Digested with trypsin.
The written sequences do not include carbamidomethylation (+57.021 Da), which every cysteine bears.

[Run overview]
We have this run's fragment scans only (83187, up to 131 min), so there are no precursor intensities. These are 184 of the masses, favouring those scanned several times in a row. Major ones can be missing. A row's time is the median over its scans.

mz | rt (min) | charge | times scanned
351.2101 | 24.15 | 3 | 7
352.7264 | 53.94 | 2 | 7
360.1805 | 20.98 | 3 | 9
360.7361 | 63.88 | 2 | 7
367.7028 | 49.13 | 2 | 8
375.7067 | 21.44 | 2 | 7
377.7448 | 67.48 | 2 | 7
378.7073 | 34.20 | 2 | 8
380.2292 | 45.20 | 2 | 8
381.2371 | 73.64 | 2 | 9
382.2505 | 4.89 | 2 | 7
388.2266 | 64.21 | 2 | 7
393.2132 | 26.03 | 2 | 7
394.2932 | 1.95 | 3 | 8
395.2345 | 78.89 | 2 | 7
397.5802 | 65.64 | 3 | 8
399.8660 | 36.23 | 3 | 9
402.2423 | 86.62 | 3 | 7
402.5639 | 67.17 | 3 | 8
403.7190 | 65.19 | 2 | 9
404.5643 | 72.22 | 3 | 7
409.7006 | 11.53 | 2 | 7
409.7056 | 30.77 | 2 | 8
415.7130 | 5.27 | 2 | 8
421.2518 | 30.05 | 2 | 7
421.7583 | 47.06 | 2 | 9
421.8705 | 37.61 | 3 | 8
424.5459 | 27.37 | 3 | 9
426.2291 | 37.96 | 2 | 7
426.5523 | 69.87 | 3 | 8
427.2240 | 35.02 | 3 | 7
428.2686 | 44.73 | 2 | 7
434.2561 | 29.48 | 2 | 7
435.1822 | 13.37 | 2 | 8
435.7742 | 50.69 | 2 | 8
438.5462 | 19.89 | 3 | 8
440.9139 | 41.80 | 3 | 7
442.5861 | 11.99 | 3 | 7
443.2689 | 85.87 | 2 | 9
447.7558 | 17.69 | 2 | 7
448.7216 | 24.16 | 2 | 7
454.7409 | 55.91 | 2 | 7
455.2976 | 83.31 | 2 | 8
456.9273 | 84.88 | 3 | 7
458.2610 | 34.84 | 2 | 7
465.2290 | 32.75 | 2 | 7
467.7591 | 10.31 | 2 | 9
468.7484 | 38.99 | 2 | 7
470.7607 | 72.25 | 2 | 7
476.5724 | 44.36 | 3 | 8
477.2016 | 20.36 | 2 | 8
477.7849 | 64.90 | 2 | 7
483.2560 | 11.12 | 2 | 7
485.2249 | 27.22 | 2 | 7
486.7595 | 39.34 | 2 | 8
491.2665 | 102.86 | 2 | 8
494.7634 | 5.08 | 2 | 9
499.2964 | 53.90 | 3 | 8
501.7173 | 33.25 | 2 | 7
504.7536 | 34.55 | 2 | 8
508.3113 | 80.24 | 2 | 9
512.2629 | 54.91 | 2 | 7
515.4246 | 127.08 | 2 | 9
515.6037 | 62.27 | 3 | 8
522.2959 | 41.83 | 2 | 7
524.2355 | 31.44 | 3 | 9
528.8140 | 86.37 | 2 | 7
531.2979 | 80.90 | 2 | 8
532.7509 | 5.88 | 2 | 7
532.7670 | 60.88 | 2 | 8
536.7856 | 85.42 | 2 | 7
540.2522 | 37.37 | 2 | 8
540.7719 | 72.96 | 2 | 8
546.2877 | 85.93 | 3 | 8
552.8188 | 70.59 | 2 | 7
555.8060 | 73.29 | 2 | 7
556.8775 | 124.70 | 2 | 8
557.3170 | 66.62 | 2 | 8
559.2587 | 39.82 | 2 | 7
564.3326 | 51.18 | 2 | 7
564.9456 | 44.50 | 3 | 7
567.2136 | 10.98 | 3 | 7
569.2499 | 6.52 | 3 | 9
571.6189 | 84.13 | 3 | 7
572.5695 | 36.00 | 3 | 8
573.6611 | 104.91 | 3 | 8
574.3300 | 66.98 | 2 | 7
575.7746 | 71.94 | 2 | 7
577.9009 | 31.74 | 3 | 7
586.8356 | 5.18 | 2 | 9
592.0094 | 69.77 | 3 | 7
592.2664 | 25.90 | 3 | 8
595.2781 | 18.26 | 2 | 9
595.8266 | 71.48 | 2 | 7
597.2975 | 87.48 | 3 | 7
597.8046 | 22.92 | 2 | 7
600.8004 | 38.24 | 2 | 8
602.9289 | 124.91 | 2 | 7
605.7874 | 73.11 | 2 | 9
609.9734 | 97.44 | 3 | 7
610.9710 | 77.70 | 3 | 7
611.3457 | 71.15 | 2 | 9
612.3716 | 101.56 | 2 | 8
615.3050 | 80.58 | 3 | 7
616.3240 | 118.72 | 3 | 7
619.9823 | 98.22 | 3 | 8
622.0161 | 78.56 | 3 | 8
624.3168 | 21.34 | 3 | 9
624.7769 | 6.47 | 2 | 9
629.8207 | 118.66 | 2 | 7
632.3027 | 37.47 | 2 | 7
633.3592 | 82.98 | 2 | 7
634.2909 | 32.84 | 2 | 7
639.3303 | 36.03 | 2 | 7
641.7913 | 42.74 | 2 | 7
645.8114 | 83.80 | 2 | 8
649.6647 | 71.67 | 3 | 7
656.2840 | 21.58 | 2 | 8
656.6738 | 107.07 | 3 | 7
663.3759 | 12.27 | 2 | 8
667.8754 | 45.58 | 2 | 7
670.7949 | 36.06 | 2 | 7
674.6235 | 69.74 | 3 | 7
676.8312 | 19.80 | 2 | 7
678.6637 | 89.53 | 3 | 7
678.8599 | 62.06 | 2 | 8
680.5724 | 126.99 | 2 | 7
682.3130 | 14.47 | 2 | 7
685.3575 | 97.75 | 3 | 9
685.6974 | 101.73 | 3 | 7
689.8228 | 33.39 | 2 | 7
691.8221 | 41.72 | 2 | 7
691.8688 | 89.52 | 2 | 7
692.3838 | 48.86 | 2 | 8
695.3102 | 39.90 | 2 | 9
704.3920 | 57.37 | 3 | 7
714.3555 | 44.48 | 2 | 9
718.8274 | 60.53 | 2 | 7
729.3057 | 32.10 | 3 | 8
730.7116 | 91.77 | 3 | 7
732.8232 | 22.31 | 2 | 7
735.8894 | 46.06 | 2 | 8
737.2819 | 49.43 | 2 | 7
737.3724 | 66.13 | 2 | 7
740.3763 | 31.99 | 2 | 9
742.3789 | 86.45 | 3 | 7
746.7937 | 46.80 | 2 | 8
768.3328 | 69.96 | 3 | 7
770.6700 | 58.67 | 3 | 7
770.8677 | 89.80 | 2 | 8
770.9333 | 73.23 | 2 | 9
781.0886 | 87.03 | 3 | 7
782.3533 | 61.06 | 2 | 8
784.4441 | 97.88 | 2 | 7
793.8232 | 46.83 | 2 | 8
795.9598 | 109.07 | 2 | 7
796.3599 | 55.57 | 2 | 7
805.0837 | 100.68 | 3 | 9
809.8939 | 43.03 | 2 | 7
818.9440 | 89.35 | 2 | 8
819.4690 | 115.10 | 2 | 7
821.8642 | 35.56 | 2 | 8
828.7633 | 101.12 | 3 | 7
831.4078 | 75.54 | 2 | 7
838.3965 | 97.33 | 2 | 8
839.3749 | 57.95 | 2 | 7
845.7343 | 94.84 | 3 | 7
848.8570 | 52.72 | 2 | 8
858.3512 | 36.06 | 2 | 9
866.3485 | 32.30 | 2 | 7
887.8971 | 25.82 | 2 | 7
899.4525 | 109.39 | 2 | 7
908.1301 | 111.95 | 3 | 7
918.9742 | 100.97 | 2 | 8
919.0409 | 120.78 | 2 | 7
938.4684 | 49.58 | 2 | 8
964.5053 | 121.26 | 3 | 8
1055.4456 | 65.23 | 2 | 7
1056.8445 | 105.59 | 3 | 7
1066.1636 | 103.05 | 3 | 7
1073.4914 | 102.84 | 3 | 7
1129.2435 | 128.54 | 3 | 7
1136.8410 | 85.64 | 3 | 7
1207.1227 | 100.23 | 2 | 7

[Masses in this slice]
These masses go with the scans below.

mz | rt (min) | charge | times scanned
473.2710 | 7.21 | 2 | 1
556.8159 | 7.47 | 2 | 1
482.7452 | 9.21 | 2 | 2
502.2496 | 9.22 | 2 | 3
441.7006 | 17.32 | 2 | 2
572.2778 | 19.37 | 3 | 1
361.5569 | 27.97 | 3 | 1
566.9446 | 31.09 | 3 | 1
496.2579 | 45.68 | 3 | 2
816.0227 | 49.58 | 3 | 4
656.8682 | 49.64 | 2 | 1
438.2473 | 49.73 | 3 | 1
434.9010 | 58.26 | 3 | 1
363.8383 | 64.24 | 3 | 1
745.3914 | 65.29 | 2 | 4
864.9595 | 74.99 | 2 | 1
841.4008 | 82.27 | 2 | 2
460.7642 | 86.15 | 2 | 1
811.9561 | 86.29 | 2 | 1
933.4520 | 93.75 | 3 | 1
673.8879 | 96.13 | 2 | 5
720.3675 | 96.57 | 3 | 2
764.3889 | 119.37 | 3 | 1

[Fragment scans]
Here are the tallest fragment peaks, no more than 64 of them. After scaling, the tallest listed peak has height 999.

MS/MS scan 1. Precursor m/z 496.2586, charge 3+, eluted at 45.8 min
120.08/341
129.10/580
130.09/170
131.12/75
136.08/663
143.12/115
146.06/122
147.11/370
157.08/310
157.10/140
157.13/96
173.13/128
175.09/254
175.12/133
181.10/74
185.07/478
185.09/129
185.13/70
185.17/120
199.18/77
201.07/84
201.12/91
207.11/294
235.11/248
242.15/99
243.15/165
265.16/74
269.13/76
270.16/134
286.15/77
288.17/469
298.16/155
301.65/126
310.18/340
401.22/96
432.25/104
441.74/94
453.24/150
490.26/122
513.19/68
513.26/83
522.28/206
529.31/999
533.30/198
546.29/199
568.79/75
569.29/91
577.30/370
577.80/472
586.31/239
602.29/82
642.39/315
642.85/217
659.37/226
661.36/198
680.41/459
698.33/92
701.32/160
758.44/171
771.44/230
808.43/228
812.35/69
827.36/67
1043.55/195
Possible sequences:
1. W(ox)LQGSQELPREK (0.90)
Peaks accounted for: 129.10 (y1-H2O), 130.09 (y1-NH3), 147.11 (y1), 175.09 (a1), 265.16 (y4++), 288.17 (a2), 298.16 (b2-H2O), 441.74 (y7-NH3++), 490.26 (precursor-H2O+++), 522.28 (y9++), 529.31 (y4), 577.30 (y10-H2O++), 577.80 (y10-NH3++), 586.31 (y10++), 642.39 (y5), 642.85 (y11++), 698.33 (b6-H2O), 771.44 (y6), 827.36 (b7-H2O), 1043.55 (y9)

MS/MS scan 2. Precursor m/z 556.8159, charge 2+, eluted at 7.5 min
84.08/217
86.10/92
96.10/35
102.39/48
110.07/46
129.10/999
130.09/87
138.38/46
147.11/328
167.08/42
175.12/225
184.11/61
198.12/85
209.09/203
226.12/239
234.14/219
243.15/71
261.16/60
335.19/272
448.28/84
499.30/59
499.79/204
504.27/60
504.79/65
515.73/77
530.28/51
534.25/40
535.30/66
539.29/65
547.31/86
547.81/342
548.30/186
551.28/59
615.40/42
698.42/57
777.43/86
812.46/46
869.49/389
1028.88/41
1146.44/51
Possible sequences:
1. NKGNHIITSK picked at isotope +1 (0.99)
Peaks accounted for: 84.08 (imm K-NH3), 86.10 (imm L/I), 110.07 (imm H), 129.10 (y1-H2O), 130.09 (y1-NH3), 147.11 (y1), 226.12 (b2-NH3), 234.14 (y2), 243.15 (b2), 335.19 (y3), 448.28 (y4), 499.30 (y9++), 547.31 (precursor-H2O++), 547.81 (precursor-NH3++), 551.28 (b5), 698.42 (y6), 777.43 (b7), 812.46 (y7), 869.49 (y8)

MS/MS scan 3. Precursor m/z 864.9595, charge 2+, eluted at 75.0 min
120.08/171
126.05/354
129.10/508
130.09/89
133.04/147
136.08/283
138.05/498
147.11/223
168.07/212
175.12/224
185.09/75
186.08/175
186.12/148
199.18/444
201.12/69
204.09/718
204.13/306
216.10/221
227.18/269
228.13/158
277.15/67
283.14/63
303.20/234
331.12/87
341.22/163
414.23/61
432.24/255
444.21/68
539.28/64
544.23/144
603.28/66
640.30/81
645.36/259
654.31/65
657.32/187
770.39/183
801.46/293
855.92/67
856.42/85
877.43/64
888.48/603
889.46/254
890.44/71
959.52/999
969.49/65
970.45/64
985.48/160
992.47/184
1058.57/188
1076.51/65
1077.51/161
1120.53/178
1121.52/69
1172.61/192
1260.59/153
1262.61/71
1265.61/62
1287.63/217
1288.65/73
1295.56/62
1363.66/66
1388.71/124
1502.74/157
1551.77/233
Possible sequences:
1. LINTDNVASGVNVEVGK (0.99)
Peaks accounted for: 129.10 (y1-H2O), 130.09 (y1-NH3), 147.11 (y1), 186.12 (y2-H2O), 199.18 (a2), 204.13 (y2), 216.10 (internal NT), 227.18 (b2), 228.13 (internal IN), 303.20 (y3), 331.12 (internal NTD), 341.22 (b3), 414.23 (y4-H2O), 432.24 (y4), 444.21 (internal INTD), 539.28 (b5-H2O), 645.36 (y6), 654.31 (b6-NH3), 770.39 (b7), 801.46 (y8), 888.48 (y9), 959.52 (y10), 985.48 (b10), 1058.57 (y11), 1172.61 (y12), 1287.63 (y13), 1388.71 (y14), 1502.74 (y15)

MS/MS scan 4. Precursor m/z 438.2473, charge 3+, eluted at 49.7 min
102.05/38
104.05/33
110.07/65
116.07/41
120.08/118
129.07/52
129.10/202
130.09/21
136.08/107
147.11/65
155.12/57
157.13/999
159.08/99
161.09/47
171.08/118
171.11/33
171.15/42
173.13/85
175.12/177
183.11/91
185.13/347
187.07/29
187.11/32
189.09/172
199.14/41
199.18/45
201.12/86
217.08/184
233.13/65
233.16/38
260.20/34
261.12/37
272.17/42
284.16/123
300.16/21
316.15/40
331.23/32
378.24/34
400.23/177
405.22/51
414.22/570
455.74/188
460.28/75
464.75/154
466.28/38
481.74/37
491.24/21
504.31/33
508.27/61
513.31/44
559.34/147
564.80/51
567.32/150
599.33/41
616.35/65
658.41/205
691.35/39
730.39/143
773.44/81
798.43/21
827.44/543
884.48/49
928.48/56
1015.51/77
Possible sequences:
1. AILSTPYTYKR (0.99)
Peaks accounted for: 136.08 (imm Y), 157.13 (a2), 161.09 (internal ST-CO), 171.08 (internal ST-H2O), 173.13 (internal LS-CO), 175.12 (y1), 183.11 (internal LS-H2O), 185.13 (b2), 189.09 (internal ST), 201.12 (internal LS), 233.13 (internal PY-CO), 261.12 (internal PY), 405.22 (y6-H2O++), 414.22 (y6++), 455.74 (y7-H2O++), 464.75 (y7++), 466.28 (y3), 508.27 (y8++), 564.80 (y9++), 567.32 (y4), 730.39 (y5), 827.44 (y6), 928.48 (y7), 1015.51 (y8)

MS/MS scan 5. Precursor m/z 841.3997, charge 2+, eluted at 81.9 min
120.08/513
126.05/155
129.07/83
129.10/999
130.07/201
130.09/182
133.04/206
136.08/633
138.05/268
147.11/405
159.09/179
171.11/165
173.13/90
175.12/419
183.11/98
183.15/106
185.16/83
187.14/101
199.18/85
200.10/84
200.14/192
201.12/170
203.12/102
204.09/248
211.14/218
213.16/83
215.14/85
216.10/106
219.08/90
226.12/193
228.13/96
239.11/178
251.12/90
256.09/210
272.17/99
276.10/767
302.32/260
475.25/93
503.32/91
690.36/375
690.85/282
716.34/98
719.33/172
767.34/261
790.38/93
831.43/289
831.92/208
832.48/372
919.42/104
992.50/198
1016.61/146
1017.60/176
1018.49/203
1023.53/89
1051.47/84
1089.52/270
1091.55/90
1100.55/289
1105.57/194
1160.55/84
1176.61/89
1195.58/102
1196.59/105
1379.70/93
Possible sequences:
1. KQEDFAAEVAAQM(ox)AGV picked at isotope +1 (0.75)
Peaks accounted for: 120.08 (imm F), 228.13 (y3-H2O), 719.33 (b6), 790.38 (b7), 919.42 (b8), 1018.49 (b9), 1089.52 (b10), 1160.55 (b11)

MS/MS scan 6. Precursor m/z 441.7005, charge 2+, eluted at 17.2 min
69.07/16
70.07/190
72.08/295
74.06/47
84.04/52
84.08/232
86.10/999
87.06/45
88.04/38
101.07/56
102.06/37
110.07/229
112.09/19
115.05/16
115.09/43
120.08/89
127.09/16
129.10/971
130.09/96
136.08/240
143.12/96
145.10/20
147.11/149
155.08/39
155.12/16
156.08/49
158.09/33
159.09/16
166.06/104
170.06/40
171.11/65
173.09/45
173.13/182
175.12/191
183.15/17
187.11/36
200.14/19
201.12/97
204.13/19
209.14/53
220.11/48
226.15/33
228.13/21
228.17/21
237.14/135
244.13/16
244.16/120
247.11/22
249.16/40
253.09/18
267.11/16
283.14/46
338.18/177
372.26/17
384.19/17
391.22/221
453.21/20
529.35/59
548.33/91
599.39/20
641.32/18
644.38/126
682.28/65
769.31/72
Possible sequences:
1. LSNDDYR (0.95)
Peaks accounted for: 86.10 (imm L/I), 87.06 (imm N), 88.04 (imm D), 112.09 (imm R-NH3), 136.08 (imm Y), 158.09 (y1-NH3), 173.13 (a2), 175.12 (y1), 201.12 (b2), 338.18 (y2), 453.21 (y3), 682.28 (y5), 769.31 (y6)

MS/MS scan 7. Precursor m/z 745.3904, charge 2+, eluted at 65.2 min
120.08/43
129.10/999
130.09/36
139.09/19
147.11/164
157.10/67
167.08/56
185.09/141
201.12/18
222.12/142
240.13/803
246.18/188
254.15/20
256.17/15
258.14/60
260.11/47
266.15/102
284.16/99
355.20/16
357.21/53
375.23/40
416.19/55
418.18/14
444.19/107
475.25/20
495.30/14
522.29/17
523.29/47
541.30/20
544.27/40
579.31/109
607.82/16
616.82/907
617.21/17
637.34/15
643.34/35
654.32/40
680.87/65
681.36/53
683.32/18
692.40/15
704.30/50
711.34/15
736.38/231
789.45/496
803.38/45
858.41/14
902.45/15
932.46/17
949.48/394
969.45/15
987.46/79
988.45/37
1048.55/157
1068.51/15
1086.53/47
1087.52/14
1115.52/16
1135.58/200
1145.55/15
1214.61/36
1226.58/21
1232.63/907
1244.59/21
Possible sequences:
1. EKPSVCPLGFEVK (0.99)
Peaks accounted for: 120.08 (imm F), 129.10 (y1-H2O), 130.09 (y1-NH3), 147.11 (y1), 157.10 (internal PS-CO), 167.08 (internal PS-H2O), 185.09 (internal PS), 240.13 (b2-H2O), 246.18 (y2), 258.14 (b2), 260.11 (internal VC), 266.15 (internal PSV-H2O), 284.16 (internal PSV), 355.20 (b3), 357.21 (y3-H2O), 375.23 (y3), 444.19 (internal PSVC), 475.25 (y8++), 522.29 (y4), 523.29 (b5-H2O), 541.30 (b5), 579.31 (y5), 607.82 (y11-H2O++), 616.82 (y11++), 643.34 (internal PLGFEV), 680.87 (y12++), 683.32 (b6-H2O), 692.40 (y6), 736.38 (precursor-H2O++), 789.45 (y7), 932.46 (y8-NH3), 949.48 (y8), 1048.55 (y9), 1135.58 (y10), 1214.61 (y11-H2O), 1226.58 (b11-H2O), 1232.63 (y11), 1244.59 (b11)

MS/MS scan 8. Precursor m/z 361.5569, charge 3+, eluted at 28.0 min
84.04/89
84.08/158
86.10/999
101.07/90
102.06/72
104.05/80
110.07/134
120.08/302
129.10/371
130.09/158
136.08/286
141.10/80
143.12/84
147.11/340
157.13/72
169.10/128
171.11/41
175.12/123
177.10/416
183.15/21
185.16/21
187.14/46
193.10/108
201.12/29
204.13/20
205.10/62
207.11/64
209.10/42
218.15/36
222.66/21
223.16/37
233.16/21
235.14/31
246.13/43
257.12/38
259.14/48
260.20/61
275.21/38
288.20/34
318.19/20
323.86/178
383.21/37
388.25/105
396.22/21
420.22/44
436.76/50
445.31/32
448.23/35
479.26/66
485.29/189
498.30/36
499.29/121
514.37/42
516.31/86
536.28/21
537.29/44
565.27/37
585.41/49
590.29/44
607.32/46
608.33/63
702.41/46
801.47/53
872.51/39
Possible sequences:
1. IPAVQEAVKK (0.99)
Peaks accounted for: 84.04 (imm E-H2O), 84.08 (imm K-NH3), 86.10 (imm L/I), 101.07 (imm Q), 102.06 (imm E), 129.10 (y1-H2O), 130.09 (y1-NH3), 147.11 (y1), 183.15 (a2), 223.16 (y4++), 275.21 (y2), 323.86 (y9+++), 396.22 (internal PAVQ), 436.76 (y8++), 445.31 (y4), 485.29 (y9++), 702.41 (y6), 801.47 (y7), 872.51 (y8)

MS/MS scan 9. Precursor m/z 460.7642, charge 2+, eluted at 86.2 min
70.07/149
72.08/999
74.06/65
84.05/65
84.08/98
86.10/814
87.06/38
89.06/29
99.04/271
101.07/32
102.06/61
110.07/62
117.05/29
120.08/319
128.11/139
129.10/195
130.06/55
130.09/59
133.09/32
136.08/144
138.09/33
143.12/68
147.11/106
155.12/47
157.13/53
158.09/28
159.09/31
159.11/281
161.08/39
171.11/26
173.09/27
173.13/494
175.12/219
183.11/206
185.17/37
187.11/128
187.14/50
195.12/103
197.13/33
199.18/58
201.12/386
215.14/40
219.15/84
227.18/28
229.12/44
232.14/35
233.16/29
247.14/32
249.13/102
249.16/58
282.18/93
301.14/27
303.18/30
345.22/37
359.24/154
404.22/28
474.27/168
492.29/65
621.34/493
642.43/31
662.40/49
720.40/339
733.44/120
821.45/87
Possible sequences:
1. VTVFDLAR (0.98)
Peaks accounted for: 72.08 (imm V), 74.06 (imm T), 86.10 (imm L/I), 120.08 (imm F), 158.09 (y1-NH3), 173.13 (a2), 175.12 (y1), 183.11 (b2-H2O), 201.12 (b2), 219.15 (internal VF-CO), 229.12 (internal DL), 247.14 (internal VF), 282.18 (b3-H2O), 359.24 (y3), 474.27 (y4), 621.34 (y5), 720.40 (y6), 821.45 (y7)

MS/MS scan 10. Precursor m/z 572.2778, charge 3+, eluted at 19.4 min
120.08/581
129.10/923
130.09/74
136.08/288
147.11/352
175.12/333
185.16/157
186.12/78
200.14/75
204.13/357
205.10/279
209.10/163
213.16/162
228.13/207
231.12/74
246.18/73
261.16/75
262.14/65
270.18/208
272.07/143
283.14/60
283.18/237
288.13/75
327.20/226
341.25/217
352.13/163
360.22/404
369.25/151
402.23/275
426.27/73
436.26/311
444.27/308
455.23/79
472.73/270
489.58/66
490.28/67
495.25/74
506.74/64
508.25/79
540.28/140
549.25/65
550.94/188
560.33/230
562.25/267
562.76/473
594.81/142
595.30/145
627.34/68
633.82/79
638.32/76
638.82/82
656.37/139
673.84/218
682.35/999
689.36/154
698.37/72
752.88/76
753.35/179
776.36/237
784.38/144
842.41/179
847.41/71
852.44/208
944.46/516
Possible sequences:
1. FGM(ox)PGKHPANLCQNK (0.99)
Peaks accounted for: 120.08 (imm F), 129.10 (y1-H2O), 130.09 (y1-NH3), 147.11 (y1), 205.10 (b2), 261.16 (y2), 283.14 (internal PAN), 283.18 (internal PGK), 288.13 (b3-CH4SO), 352.13 (b3), 455.23 (y12+++), 472.73 (y8++), 549.25 (y4), 550.94 (precursor-CH4SO+++), 633.82 (y11++), 673.84 (y12-NH3++), 682.35 (y12++), 753.35 (b7-H2O), 776.36 (y6), 784.38 (y14++), 847.41 (y7), 944.46 (y8)

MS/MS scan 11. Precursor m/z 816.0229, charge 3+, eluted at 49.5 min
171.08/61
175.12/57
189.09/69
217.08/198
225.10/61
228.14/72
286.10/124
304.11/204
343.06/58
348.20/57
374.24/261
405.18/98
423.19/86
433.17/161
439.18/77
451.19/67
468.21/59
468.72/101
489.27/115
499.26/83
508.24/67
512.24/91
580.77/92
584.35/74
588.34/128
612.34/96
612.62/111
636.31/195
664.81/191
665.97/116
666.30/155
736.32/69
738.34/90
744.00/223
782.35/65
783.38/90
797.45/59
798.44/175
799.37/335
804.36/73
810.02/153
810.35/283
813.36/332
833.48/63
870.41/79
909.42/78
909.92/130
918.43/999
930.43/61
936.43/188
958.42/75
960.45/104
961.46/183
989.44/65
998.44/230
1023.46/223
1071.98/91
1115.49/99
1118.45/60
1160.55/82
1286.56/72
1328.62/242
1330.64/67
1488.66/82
Possible sequences:
1. TDSFCPLHCPAHSHYSICTR (0.99)
Peaks accounted for: 175.12 (y1), 189.09 (a2), 217.08 (b2), 225.10 (internal HS), 286.10 (b3-H2O), 304.11 (b3), 348.20 (internal PLH), 423.19 (a4), 433.17 (b4-H2O), 451.19 (b4), 468.72 (y7++), 508.24 (internal CPLH), 512.24 (y8++), 580.77 (y9++), 636.31 (y5), 664.81 (y11++), 736.32 (y12-NH3++), 744.00 (y18+++), 782.35 (y6-NH3), 799.37 (y6), 804.36 (y13-H2O++), 810.02 (precursor-H2O+++), 810.35 (precursor-NH3+++), 813.36 (y13++), 909.42 (y15-H2O++), 909.92 (y15-NH3++), 918.43 (y15++), 936.43 (y7), 958.42 (b8), 989.44 (y16-H2O++), 998.44 (y16++), 1023.46 (y8), 1071.98 (y17++), 1115.49 (y18++), 1118.45 (b9), 1328.62 (y11), 1488.66 (y12)

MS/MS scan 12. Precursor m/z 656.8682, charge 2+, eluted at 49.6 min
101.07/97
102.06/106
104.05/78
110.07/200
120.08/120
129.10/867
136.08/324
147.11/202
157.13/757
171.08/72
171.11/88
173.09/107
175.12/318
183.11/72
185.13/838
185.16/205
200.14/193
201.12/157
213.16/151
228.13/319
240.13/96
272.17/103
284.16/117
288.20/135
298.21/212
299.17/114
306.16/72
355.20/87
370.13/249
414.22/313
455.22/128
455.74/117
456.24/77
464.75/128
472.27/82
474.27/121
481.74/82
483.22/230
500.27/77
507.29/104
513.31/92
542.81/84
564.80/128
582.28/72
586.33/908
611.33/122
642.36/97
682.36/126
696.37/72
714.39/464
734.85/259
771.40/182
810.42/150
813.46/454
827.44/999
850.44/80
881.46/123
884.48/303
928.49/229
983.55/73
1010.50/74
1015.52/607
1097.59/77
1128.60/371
The same neutral mass as scan 4, in a different charge state and at about the same time. The peaks in common include that scan's b2, y1, y6, y6++, y7, y7++, y8 and y9++.
Possible sequences:
1. AILSTPYTYKR (0.99)
Peaks accounted for: 136.08 (imm Y), 157.13 (a2), 175.12 (y1), 183.11 (internal LS-H2O), 185.13 (b2), 201.12 (internal LS), 298.21 (b3), 414.22 (y6++), 455.74 (y7-H2O++), 456.24 (y7-NH3++), 464.75 (y7++), 564.80 (y9++), 810.42 (y6-NH3), 827.44 (y6), 928.49 (y7), 1015.52 (y8), 1128.60 (y9)

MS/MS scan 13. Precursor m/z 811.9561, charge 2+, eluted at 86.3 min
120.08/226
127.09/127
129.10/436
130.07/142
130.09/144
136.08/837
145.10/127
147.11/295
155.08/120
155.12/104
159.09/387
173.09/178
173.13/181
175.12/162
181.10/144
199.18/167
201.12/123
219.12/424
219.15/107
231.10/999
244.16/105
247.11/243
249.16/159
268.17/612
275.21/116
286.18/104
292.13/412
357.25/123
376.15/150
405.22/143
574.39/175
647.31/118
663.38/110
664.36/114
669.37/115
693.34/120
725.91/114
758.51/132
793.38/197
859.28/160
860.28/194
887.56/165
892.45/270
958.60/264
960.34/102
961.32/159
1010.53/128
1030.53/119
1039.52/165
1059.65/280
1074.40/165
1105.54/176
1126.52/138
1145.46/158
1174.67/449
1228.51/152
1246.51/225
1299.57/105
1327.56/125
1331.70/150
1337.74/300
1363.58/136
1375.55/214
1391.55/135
Possible sequences:
1. ATLYDTAEAISLVKK (0.99)
Peaks accounted for: 129.10 (y1-H2O), 130.09 (y1-NH3), 136.08 (imm Y), 145.10 (a2), 147.11 (y1), 155.08 (b2-H2O), 173.09 (b2), 268.17 (b3-H2O), 275.21 (y2), 286.18 (b3), 357.25 (y3-NH3), 574.39 (y5), 647.31 (b6-H2O), 669.37 (y12++), 725.91 (y13++), 758.51 (y7), 887.56 (y8), 958.60 (y9), 1059.65 (y10), 1174.67 (y11), 1337.74 (y12)

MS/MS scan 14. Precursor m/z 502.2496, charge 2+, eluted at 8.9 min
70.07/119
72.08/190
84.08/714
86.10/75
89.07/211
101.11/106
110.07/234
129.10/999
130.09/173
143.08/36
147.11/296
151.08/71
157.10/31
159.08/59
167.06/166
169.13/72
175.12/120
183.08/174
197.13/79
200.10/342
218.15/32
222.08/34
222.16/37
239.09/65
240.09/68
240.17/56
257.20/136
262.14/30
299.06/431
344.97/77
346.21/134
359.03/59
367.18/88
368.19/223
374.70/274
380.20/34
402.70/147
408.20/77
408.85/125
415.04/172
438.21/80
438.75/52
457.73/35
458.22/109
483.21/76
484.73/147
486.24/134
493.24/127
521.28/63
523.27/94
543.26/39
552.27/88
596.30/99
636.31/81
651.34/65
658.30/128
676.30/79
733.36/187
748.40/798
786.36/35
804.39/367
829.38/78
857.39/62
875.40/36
Possible sequences:
1. AQAHIDAGAK plus a sodium ion in place of a proton (+21.982 Da), site not determined (0.90)
Peaks accounted for: 84.08 (imm K-NH3), 86.10 (imm L/I), 101.11 (imm K), 110.07 (imm H), 129.10 (y1-H2O), 130.09 (y1-NH3), 147.11 (y1), 183.08 (b2-NH3), 200.10 (b2), 218.15 (y2), 346.21 (y4), 367.18 (y7++), 380.20 (a4), 402.70 (y8++), 408.20 (b4), 457.73 (y9-H2O++), 458.22 (y9-NH3++), 483.21 (y5), 493.24 (precursor-H2O++), 521.28 (b5), 596.30 (y6), 658.30 (b6), 733.36 (y7), 786.36 (b8), 804.39 (y8), 857.39 (b9)

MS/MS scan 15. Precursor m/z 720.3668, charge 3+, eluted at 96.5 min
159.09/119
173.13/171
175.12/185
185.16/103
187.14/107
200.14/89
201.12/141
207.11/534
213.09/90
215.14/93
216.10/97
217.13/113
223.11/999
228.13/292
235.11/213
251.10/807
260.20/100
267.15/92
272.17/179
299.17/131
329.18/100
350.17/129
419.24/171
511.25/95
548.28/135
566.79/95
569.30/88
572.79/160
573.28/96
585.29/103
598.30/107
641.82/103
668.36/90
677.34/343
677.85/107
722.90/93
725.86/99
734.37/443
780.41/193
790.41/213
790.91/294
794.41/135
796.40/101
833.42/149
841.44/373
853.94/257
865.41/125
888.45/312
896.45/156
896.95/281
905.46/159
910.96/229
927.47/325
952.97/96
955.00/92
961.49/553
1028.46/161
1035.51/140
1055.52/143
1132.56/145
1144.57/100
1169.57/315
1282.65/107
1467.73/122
Possible sequences:
1. SYVQTINALNQHIEEFPR (0.99)
Peaks accounted for: 175.12 (y1), 187.14 (internal TI-CO), 200.14 (internal VQ-CO), 215.14 (internal TI), 223.11 (a2), 228.13 (internal VQ), 251.10 (b2), 272.17 (y2), 299.17 (internal INA), 329.18 (internal VQT), 350.17 (b3), 419.24 (y3), 548.28 (y4), 585.29 (y9++), 641.82 (y10++), 668.36 (y11-H2O++), 677.34 (y5), 725.86 (y12-NH3++), 734.37 (y12++), 790.41 (y6), 790.91 (y13++), 841.44 (y14++), 896.45 (y15-H2O++), 896.95 (y15-NH3++), 905.46 (y15++), 927.47 (y7), 955.00 (y16++), 1055.52 (y8), 1169.57 (y9), 1282.65 (y10), 1467.73 (y12)

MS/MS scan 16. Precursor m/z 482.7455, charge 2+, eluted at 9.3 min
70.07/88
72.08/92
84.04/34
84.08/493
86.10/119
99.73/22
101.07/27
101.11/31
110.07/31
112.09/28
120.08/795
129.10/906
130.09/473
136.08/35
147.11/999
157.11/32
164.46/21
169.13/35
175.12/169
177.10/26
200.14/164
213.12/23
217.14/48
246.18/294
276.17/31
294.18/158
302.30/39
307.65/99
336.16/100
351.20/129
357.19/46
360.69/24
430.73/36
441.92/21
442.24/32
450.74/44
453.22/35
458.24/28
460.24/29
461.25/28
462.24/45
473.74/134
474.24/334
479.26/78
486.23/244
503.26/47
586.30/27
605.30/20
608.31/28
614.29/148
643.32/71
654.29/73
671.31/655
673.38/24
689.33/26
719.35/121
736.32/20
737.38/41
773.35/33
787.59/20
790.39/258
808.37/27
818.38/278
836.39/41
Possible sequences:
1. RAEEQGFK (0.99)
Peaks accounted for: 84.04 (imm E-H2O), 84.08 (imm K-NH3), 101.07 (imm Q), 101.11 (imm K), 112.09 (imm R-NH3), 120.08 (imm F), 129.10 (y1-H2O), 130.09 (y1-NH3), 147.11 (y1), 276.17 (y2-H2O), 294.18 (y2), 307.65 (b5++), 336.16 (b6++), 351.20 (y3), 357.19 (b3), 458.24 (a4), 461.25 (y4-H2O), 462.24 (y4-NH3), 473.74 (precursor-H2O++), 474.24 (precursor-NH3++), 479.26 (y4), 486.23 (b4), 608.31 (y5), 614.29 (b5), 643.32 (a6), 654.29 (b6-NH3), 671.31 (b6), 719.35 (y6-H2O), 790.39 (y7-H2O), 808.37 (y7), 818.38 (b7)

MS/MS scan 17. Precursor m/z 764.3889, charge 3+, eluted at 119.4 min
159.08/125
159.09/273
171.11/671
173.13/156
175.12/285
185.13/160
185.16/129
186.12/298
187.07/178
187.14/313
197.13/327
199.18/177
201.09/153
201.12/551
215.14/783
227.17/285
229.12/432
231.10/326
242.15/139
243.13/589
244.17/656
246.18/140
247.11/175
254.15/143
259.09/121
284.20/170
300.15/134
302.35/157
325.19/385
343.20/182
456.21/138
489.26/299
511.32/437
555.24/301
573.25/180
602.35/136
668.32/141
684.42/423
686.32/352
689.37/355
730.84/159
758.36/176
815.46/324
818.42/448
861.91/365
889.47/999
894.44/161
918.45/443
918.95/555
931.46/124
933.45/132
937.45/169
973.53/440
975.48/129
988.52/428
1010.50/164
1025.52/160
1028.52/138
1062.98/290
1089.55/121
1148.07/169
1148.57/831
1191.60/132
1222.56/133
Possible sequences:
1. EGTDVAIIATGLCVAESLAAAEK picked at isotope +2 (0.90)
Peaks accounted for: 159.08 (a2), 187.07 (b2), 284.20 (internal VAI), 300.15 (internal VAE), 489.26 (y5), 555.24 (b6-H2O), 573.25 (b6), 602.35 (y6), 668.32 (b7-H2O), 686.32 (b7), 689.37 (y7), 818.42 (y8), 889.47 (y9), 988.52 (y10), 1010.50 (b11-H2O), 1028.52 (b11), 1148.57 (y11)

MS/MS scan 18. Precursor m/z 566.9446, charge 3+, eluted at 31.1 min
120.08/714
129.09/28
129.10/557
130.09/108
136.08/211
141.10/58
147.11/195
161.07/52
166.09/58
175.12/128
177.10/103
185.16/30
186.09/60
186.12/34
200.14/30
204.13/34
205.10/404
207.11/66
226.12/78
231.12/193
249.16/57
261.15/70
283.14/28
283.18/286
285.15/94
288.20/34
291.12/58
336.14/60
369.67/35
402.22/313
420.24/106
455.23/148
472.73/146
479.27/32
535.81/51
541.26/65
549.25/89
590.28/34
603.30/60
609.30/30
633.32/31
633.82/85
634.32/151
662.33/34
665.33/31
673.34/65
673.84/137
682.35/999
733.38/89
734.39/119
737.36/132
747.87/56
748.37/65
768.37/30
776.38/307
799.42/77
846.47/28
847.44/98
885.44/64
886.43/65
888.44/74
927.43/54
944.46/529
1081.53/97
Relative to scan 10, the neutral mass is about 16.00 Da lighter. Recurring here: scan 10's y2, y4, y6, y8, y8++, y11++, y12++ and y12+++. Moved by the same mass: that scan's b3 to 336.14.
Possible sequences:
1. FGMPGKHPANLCQNK (0.99)
Peaks accounted for: 120.08 (imm F), 129.10 (y1-H2O), 130.09 (y1-NH3), 147.11 (y1), 177.10 (a2), 186.09 (internal AN), 186.12 (internal GK), 205.10 (b2), 261.15 (y2), 283.18 (internal PGK), 336.14 (b3), 369.67 (b7-NH3++), 420.24 (internal PGKH), 455.23 (y12+++), 472.73 (y8++), 541.26 (y9++), 549.25 (y4), 633.82 (y11++), 662.33 (y5), 673.84 (y12-NH3++), 682.35 (y12++), 737.36 (b7-H2O), 747.87 (y13++), 748.37 (y13++ isotope), 776.38 (y6), 927.43 (y8-NH3), 944.46 (y8), 1081.53 (y9)

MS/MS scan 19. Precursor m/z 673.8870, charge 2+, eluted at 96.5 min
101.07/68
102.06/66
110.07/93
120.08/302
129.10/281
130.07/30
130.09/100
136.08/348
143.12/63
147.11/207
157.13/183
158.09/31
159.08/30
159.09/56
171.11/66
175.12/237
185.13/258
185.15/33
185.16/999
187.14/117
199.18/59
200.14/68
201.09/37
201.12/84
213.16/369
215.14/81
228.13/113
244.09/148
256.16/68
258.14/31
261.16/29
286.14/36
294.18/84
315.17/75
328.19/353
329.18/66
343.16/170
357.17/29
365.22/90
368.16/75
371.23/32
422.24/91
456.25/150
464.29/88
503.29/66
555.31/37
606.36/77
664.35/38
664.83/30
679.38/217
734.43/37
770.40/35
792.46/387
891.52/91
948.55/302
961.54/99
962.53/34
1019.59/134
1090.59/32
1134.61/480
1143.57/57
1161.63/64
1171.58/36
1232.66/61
Possible sequences:
1. IAAENLQALFQK picked at isotope +1 (0.90)
Peaks accounted for: 101.07 (imm Q), 102.06 (imm E), 120.08 (imm F), 129.10 (y1-H2O), 130.09 (y1-NH3), 147.11 (y1), 157.13 (a2), 185.13 (b2), 256.16 (b3), 258.14 (y2-NH3), 422.24 (y3), 606.36 (y5), 734.43 (y6), 961.54 (y8), 1090.59 (y9), 1161.63 (y10), 1232.66 (y11)

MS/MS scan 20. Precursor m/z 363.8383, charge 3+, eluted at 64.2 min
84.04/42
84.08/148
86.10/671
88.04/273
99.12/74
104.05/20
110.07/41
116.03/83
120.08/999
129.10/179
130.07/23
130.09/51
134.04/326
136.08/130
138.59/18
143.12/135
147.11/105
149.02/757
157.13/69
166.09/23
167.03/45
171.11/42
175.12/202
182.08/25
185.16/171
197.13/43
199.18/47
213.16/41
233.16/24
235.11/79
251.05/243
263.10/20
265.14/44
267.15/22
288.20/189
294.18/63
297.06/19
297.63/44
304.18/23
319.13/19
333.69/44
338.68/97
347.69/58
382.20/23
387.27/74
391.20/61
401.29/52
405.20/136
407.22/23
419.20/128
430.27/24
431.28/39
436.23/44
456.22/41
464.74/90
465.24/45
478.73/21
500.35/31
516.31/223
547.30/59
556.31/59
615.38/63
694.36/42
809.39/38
Possible sequences:
1. RFDKFDFD (0.99)
Peaks accounted for: 84.08 (imm K-NH3), 88.04 (imm D), 116.03 (y1-H2O), 120.08 (imm F), 134.04 (y1), 263.10 (y2-H2O), 265.14 (b4-H2O++), 304.18 (b2), 338.68 (b5-H2O++), 347.69 (b5++), 391.20 (a3), 405.20 (b6++), 419.20 (b3), 478.73 (b7++), 547.30 (b4), 694.36 (b5), 809.39 (b6)

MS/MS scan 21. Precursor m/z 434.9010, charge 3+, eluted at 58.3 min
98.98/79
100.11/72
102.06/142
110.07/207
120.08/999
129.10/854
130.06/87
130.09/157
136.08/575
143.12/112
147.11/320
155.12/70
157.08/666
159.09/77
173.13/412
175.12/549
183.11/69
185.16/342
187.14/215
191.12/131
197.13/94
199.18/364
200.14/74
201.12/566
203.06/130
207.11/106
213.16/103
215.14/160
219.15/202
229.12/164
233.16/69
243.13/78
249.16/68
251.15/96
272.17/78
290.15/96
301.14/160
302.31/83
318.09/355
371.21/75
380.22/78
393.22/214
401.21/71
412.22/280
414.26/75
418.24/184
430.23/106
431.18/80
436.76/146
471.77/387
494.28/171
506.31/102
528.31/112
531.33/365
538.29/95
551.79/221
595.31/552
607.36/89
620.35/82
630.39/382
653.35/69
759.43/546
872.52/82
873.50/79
Possible sequences:
1. LSDDIEVLKDR (0.99)
Peaks accounted for: 102.06 (imm E), 173.13 (a2), 175.12 (y1), 183.11 (b2-H2O), 201.12 (b2), 290.15 (y2), 318.09 (internal SDD), 371.21 (y6-H2O++), 380.22 (y6++), 401.21 (y3-NH3), 418.24 (y3), 431.18 (b4), 436.76 (y7++), 494.28 (y8++), 531.33 (y4), 551.79 (y9++), 595.31 (y10++), 630.39 (y5), 759.43 (y6), 872.52 (y7)

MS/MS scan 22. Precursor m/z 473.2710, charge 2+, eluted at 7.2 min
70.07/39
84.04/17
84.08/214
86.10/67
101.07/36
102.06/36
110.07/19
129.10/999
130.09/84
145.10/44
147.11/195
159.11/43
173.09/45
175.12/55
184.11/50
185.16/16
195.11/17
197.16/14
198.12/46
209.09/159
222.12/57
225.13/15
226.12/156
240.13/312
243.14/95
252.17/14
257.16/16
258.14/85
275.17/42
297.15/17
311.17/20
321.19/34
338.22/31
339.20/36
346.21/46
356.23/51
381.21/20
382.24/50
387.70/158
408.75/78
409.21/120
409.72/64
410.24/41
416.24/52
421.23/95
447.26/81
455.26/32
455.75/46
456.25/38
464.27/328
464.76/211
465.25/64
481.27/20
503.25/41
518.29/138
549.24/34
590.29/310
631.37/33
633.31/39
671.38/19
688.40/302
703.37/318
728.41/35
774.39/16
Possible sequences:
1. EKGLATAQK (0.99)
Peaks accounted for: 84.04 (imm E-H2O), 84.08 (imm K-NH3), 86.10 (imm L/I), 101.07 (imm Q), 102.06 (a1), 129.10 (y1-H2O), 130.09 (y1-NH3), 147.11 (y1), 240.13 (b2-H2O), 257.16 (y2-H2O), 258.14 (b2), 275.17 (y2), 297.15 (b3-H2O), 346.21 (y3), 408.75 (y8++), 410.24 (b4-H2O), 447.26 (y4), 464.27 (precursor-H2O++), 464.76 (precursor-NH3++), 481.27 (b5-H2O), 518.29 (y5), 631.37 (y6), 671.38 (b7), 688.40 (y7)

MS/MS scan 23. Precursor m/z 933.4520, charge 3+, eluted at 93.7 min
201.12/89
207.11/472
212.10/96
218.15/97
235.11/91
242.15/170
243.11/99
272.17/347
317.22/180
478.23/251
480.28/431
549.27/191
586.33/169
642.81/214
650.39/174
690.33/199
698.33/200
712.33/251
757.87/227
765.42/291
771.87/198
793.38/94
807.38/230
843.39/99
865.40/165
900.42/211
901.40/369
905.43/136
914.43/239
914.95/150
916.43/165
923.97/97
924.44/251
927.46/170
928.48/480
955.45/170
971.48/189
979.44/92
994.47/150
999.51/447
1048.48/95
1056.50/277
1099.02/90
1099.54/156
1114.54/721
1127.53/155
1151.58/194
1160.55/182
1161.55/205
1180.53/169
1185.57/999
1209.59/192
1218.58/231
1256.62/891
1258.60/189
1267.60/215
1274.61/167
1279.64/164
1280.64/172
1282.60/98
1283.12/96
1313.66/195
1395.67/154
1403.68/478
Possible sequences:
1. AYKDAYKDTPNQFAADAYDAVYAVK (0.98)
Peaks accounted for: 207.11 (a2), 212.10 (internal PN), 235.11 (b2), 243.11 (internal NQ), 317.22 (y3), 478.23 (b4), 480.28 (y4), 549.27 (b5), 650.39 (y6), 698.33 (b12++), 712.33 (b6), 757.87 (y14-NH3++), 765.42 (y7), 771.87 (b13++), 807.38 (b14++), 900.42 (b16++), 927.46 (precursor-H2O+++), 928.48 (y8), 955.45 (b8), 999.51 (y9), 1056.50 (b9), 1114.54 (y10), 1185.57 (y11), 1218.58 (y22++), 1256.62 (y12), 1267.60 (b11), 1282.60 (y23++), 1395.67 (b12), 1403.68 (y13)

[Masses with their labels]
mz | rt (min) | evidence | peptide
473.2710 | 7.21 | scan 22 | EKGLATAQK
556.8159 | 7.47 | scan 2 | NKGNHIITSK picked at isotope +1
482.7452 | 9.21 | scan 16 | RAEEQGFK
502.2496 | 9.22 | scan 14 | AQAHIDAGAK and a sodium ion in place of a proton (+21.982 Da), position not fixed by the fragments
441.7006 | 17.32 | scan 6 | LSNDDYR
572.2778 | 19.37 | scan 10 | FGM(ox)PGKHPANLCQNK
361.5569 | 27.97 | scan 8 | IPAVQEAVKK
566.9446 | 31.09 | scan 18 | FGMPGKHPANLCQNK
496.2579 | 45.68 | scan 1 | W(ox)LQGSQELPREK
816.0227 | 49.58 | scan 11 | TDSFCPLHCPAHSHYSICTR
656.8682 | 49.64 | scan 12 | AILSTPYTYKR
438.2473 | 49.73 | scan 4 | AILSTPYTYKR
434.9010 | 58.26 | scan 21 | LSDDIEVLKDR
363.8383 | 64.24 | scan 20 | RFDKFDFD
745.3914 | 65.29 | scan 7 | EKPSVCPLGFEVK
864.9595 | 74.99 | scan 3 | LINTDNVASGVNVEVGK
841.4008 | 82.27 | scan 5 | KQEDFAAEVAAQM(ox)AGV picked at isotope +1 (uncertain)
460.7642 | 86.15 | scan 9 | VTVFDLAR
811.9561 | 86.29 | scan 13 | ATLYDTAEAISLVKK
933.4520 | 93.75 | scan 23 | AYKDAYKDTPNQFAADAYDAVYAVK
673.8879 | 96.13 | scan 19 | IAAENLQALFQK picked at isotope +1
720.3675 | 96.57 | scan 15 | SYVQTINALNQHIEEFPR
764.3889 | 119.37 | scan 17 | EGTDVAIIATGLCVAESLAAAEK picked at isotope +2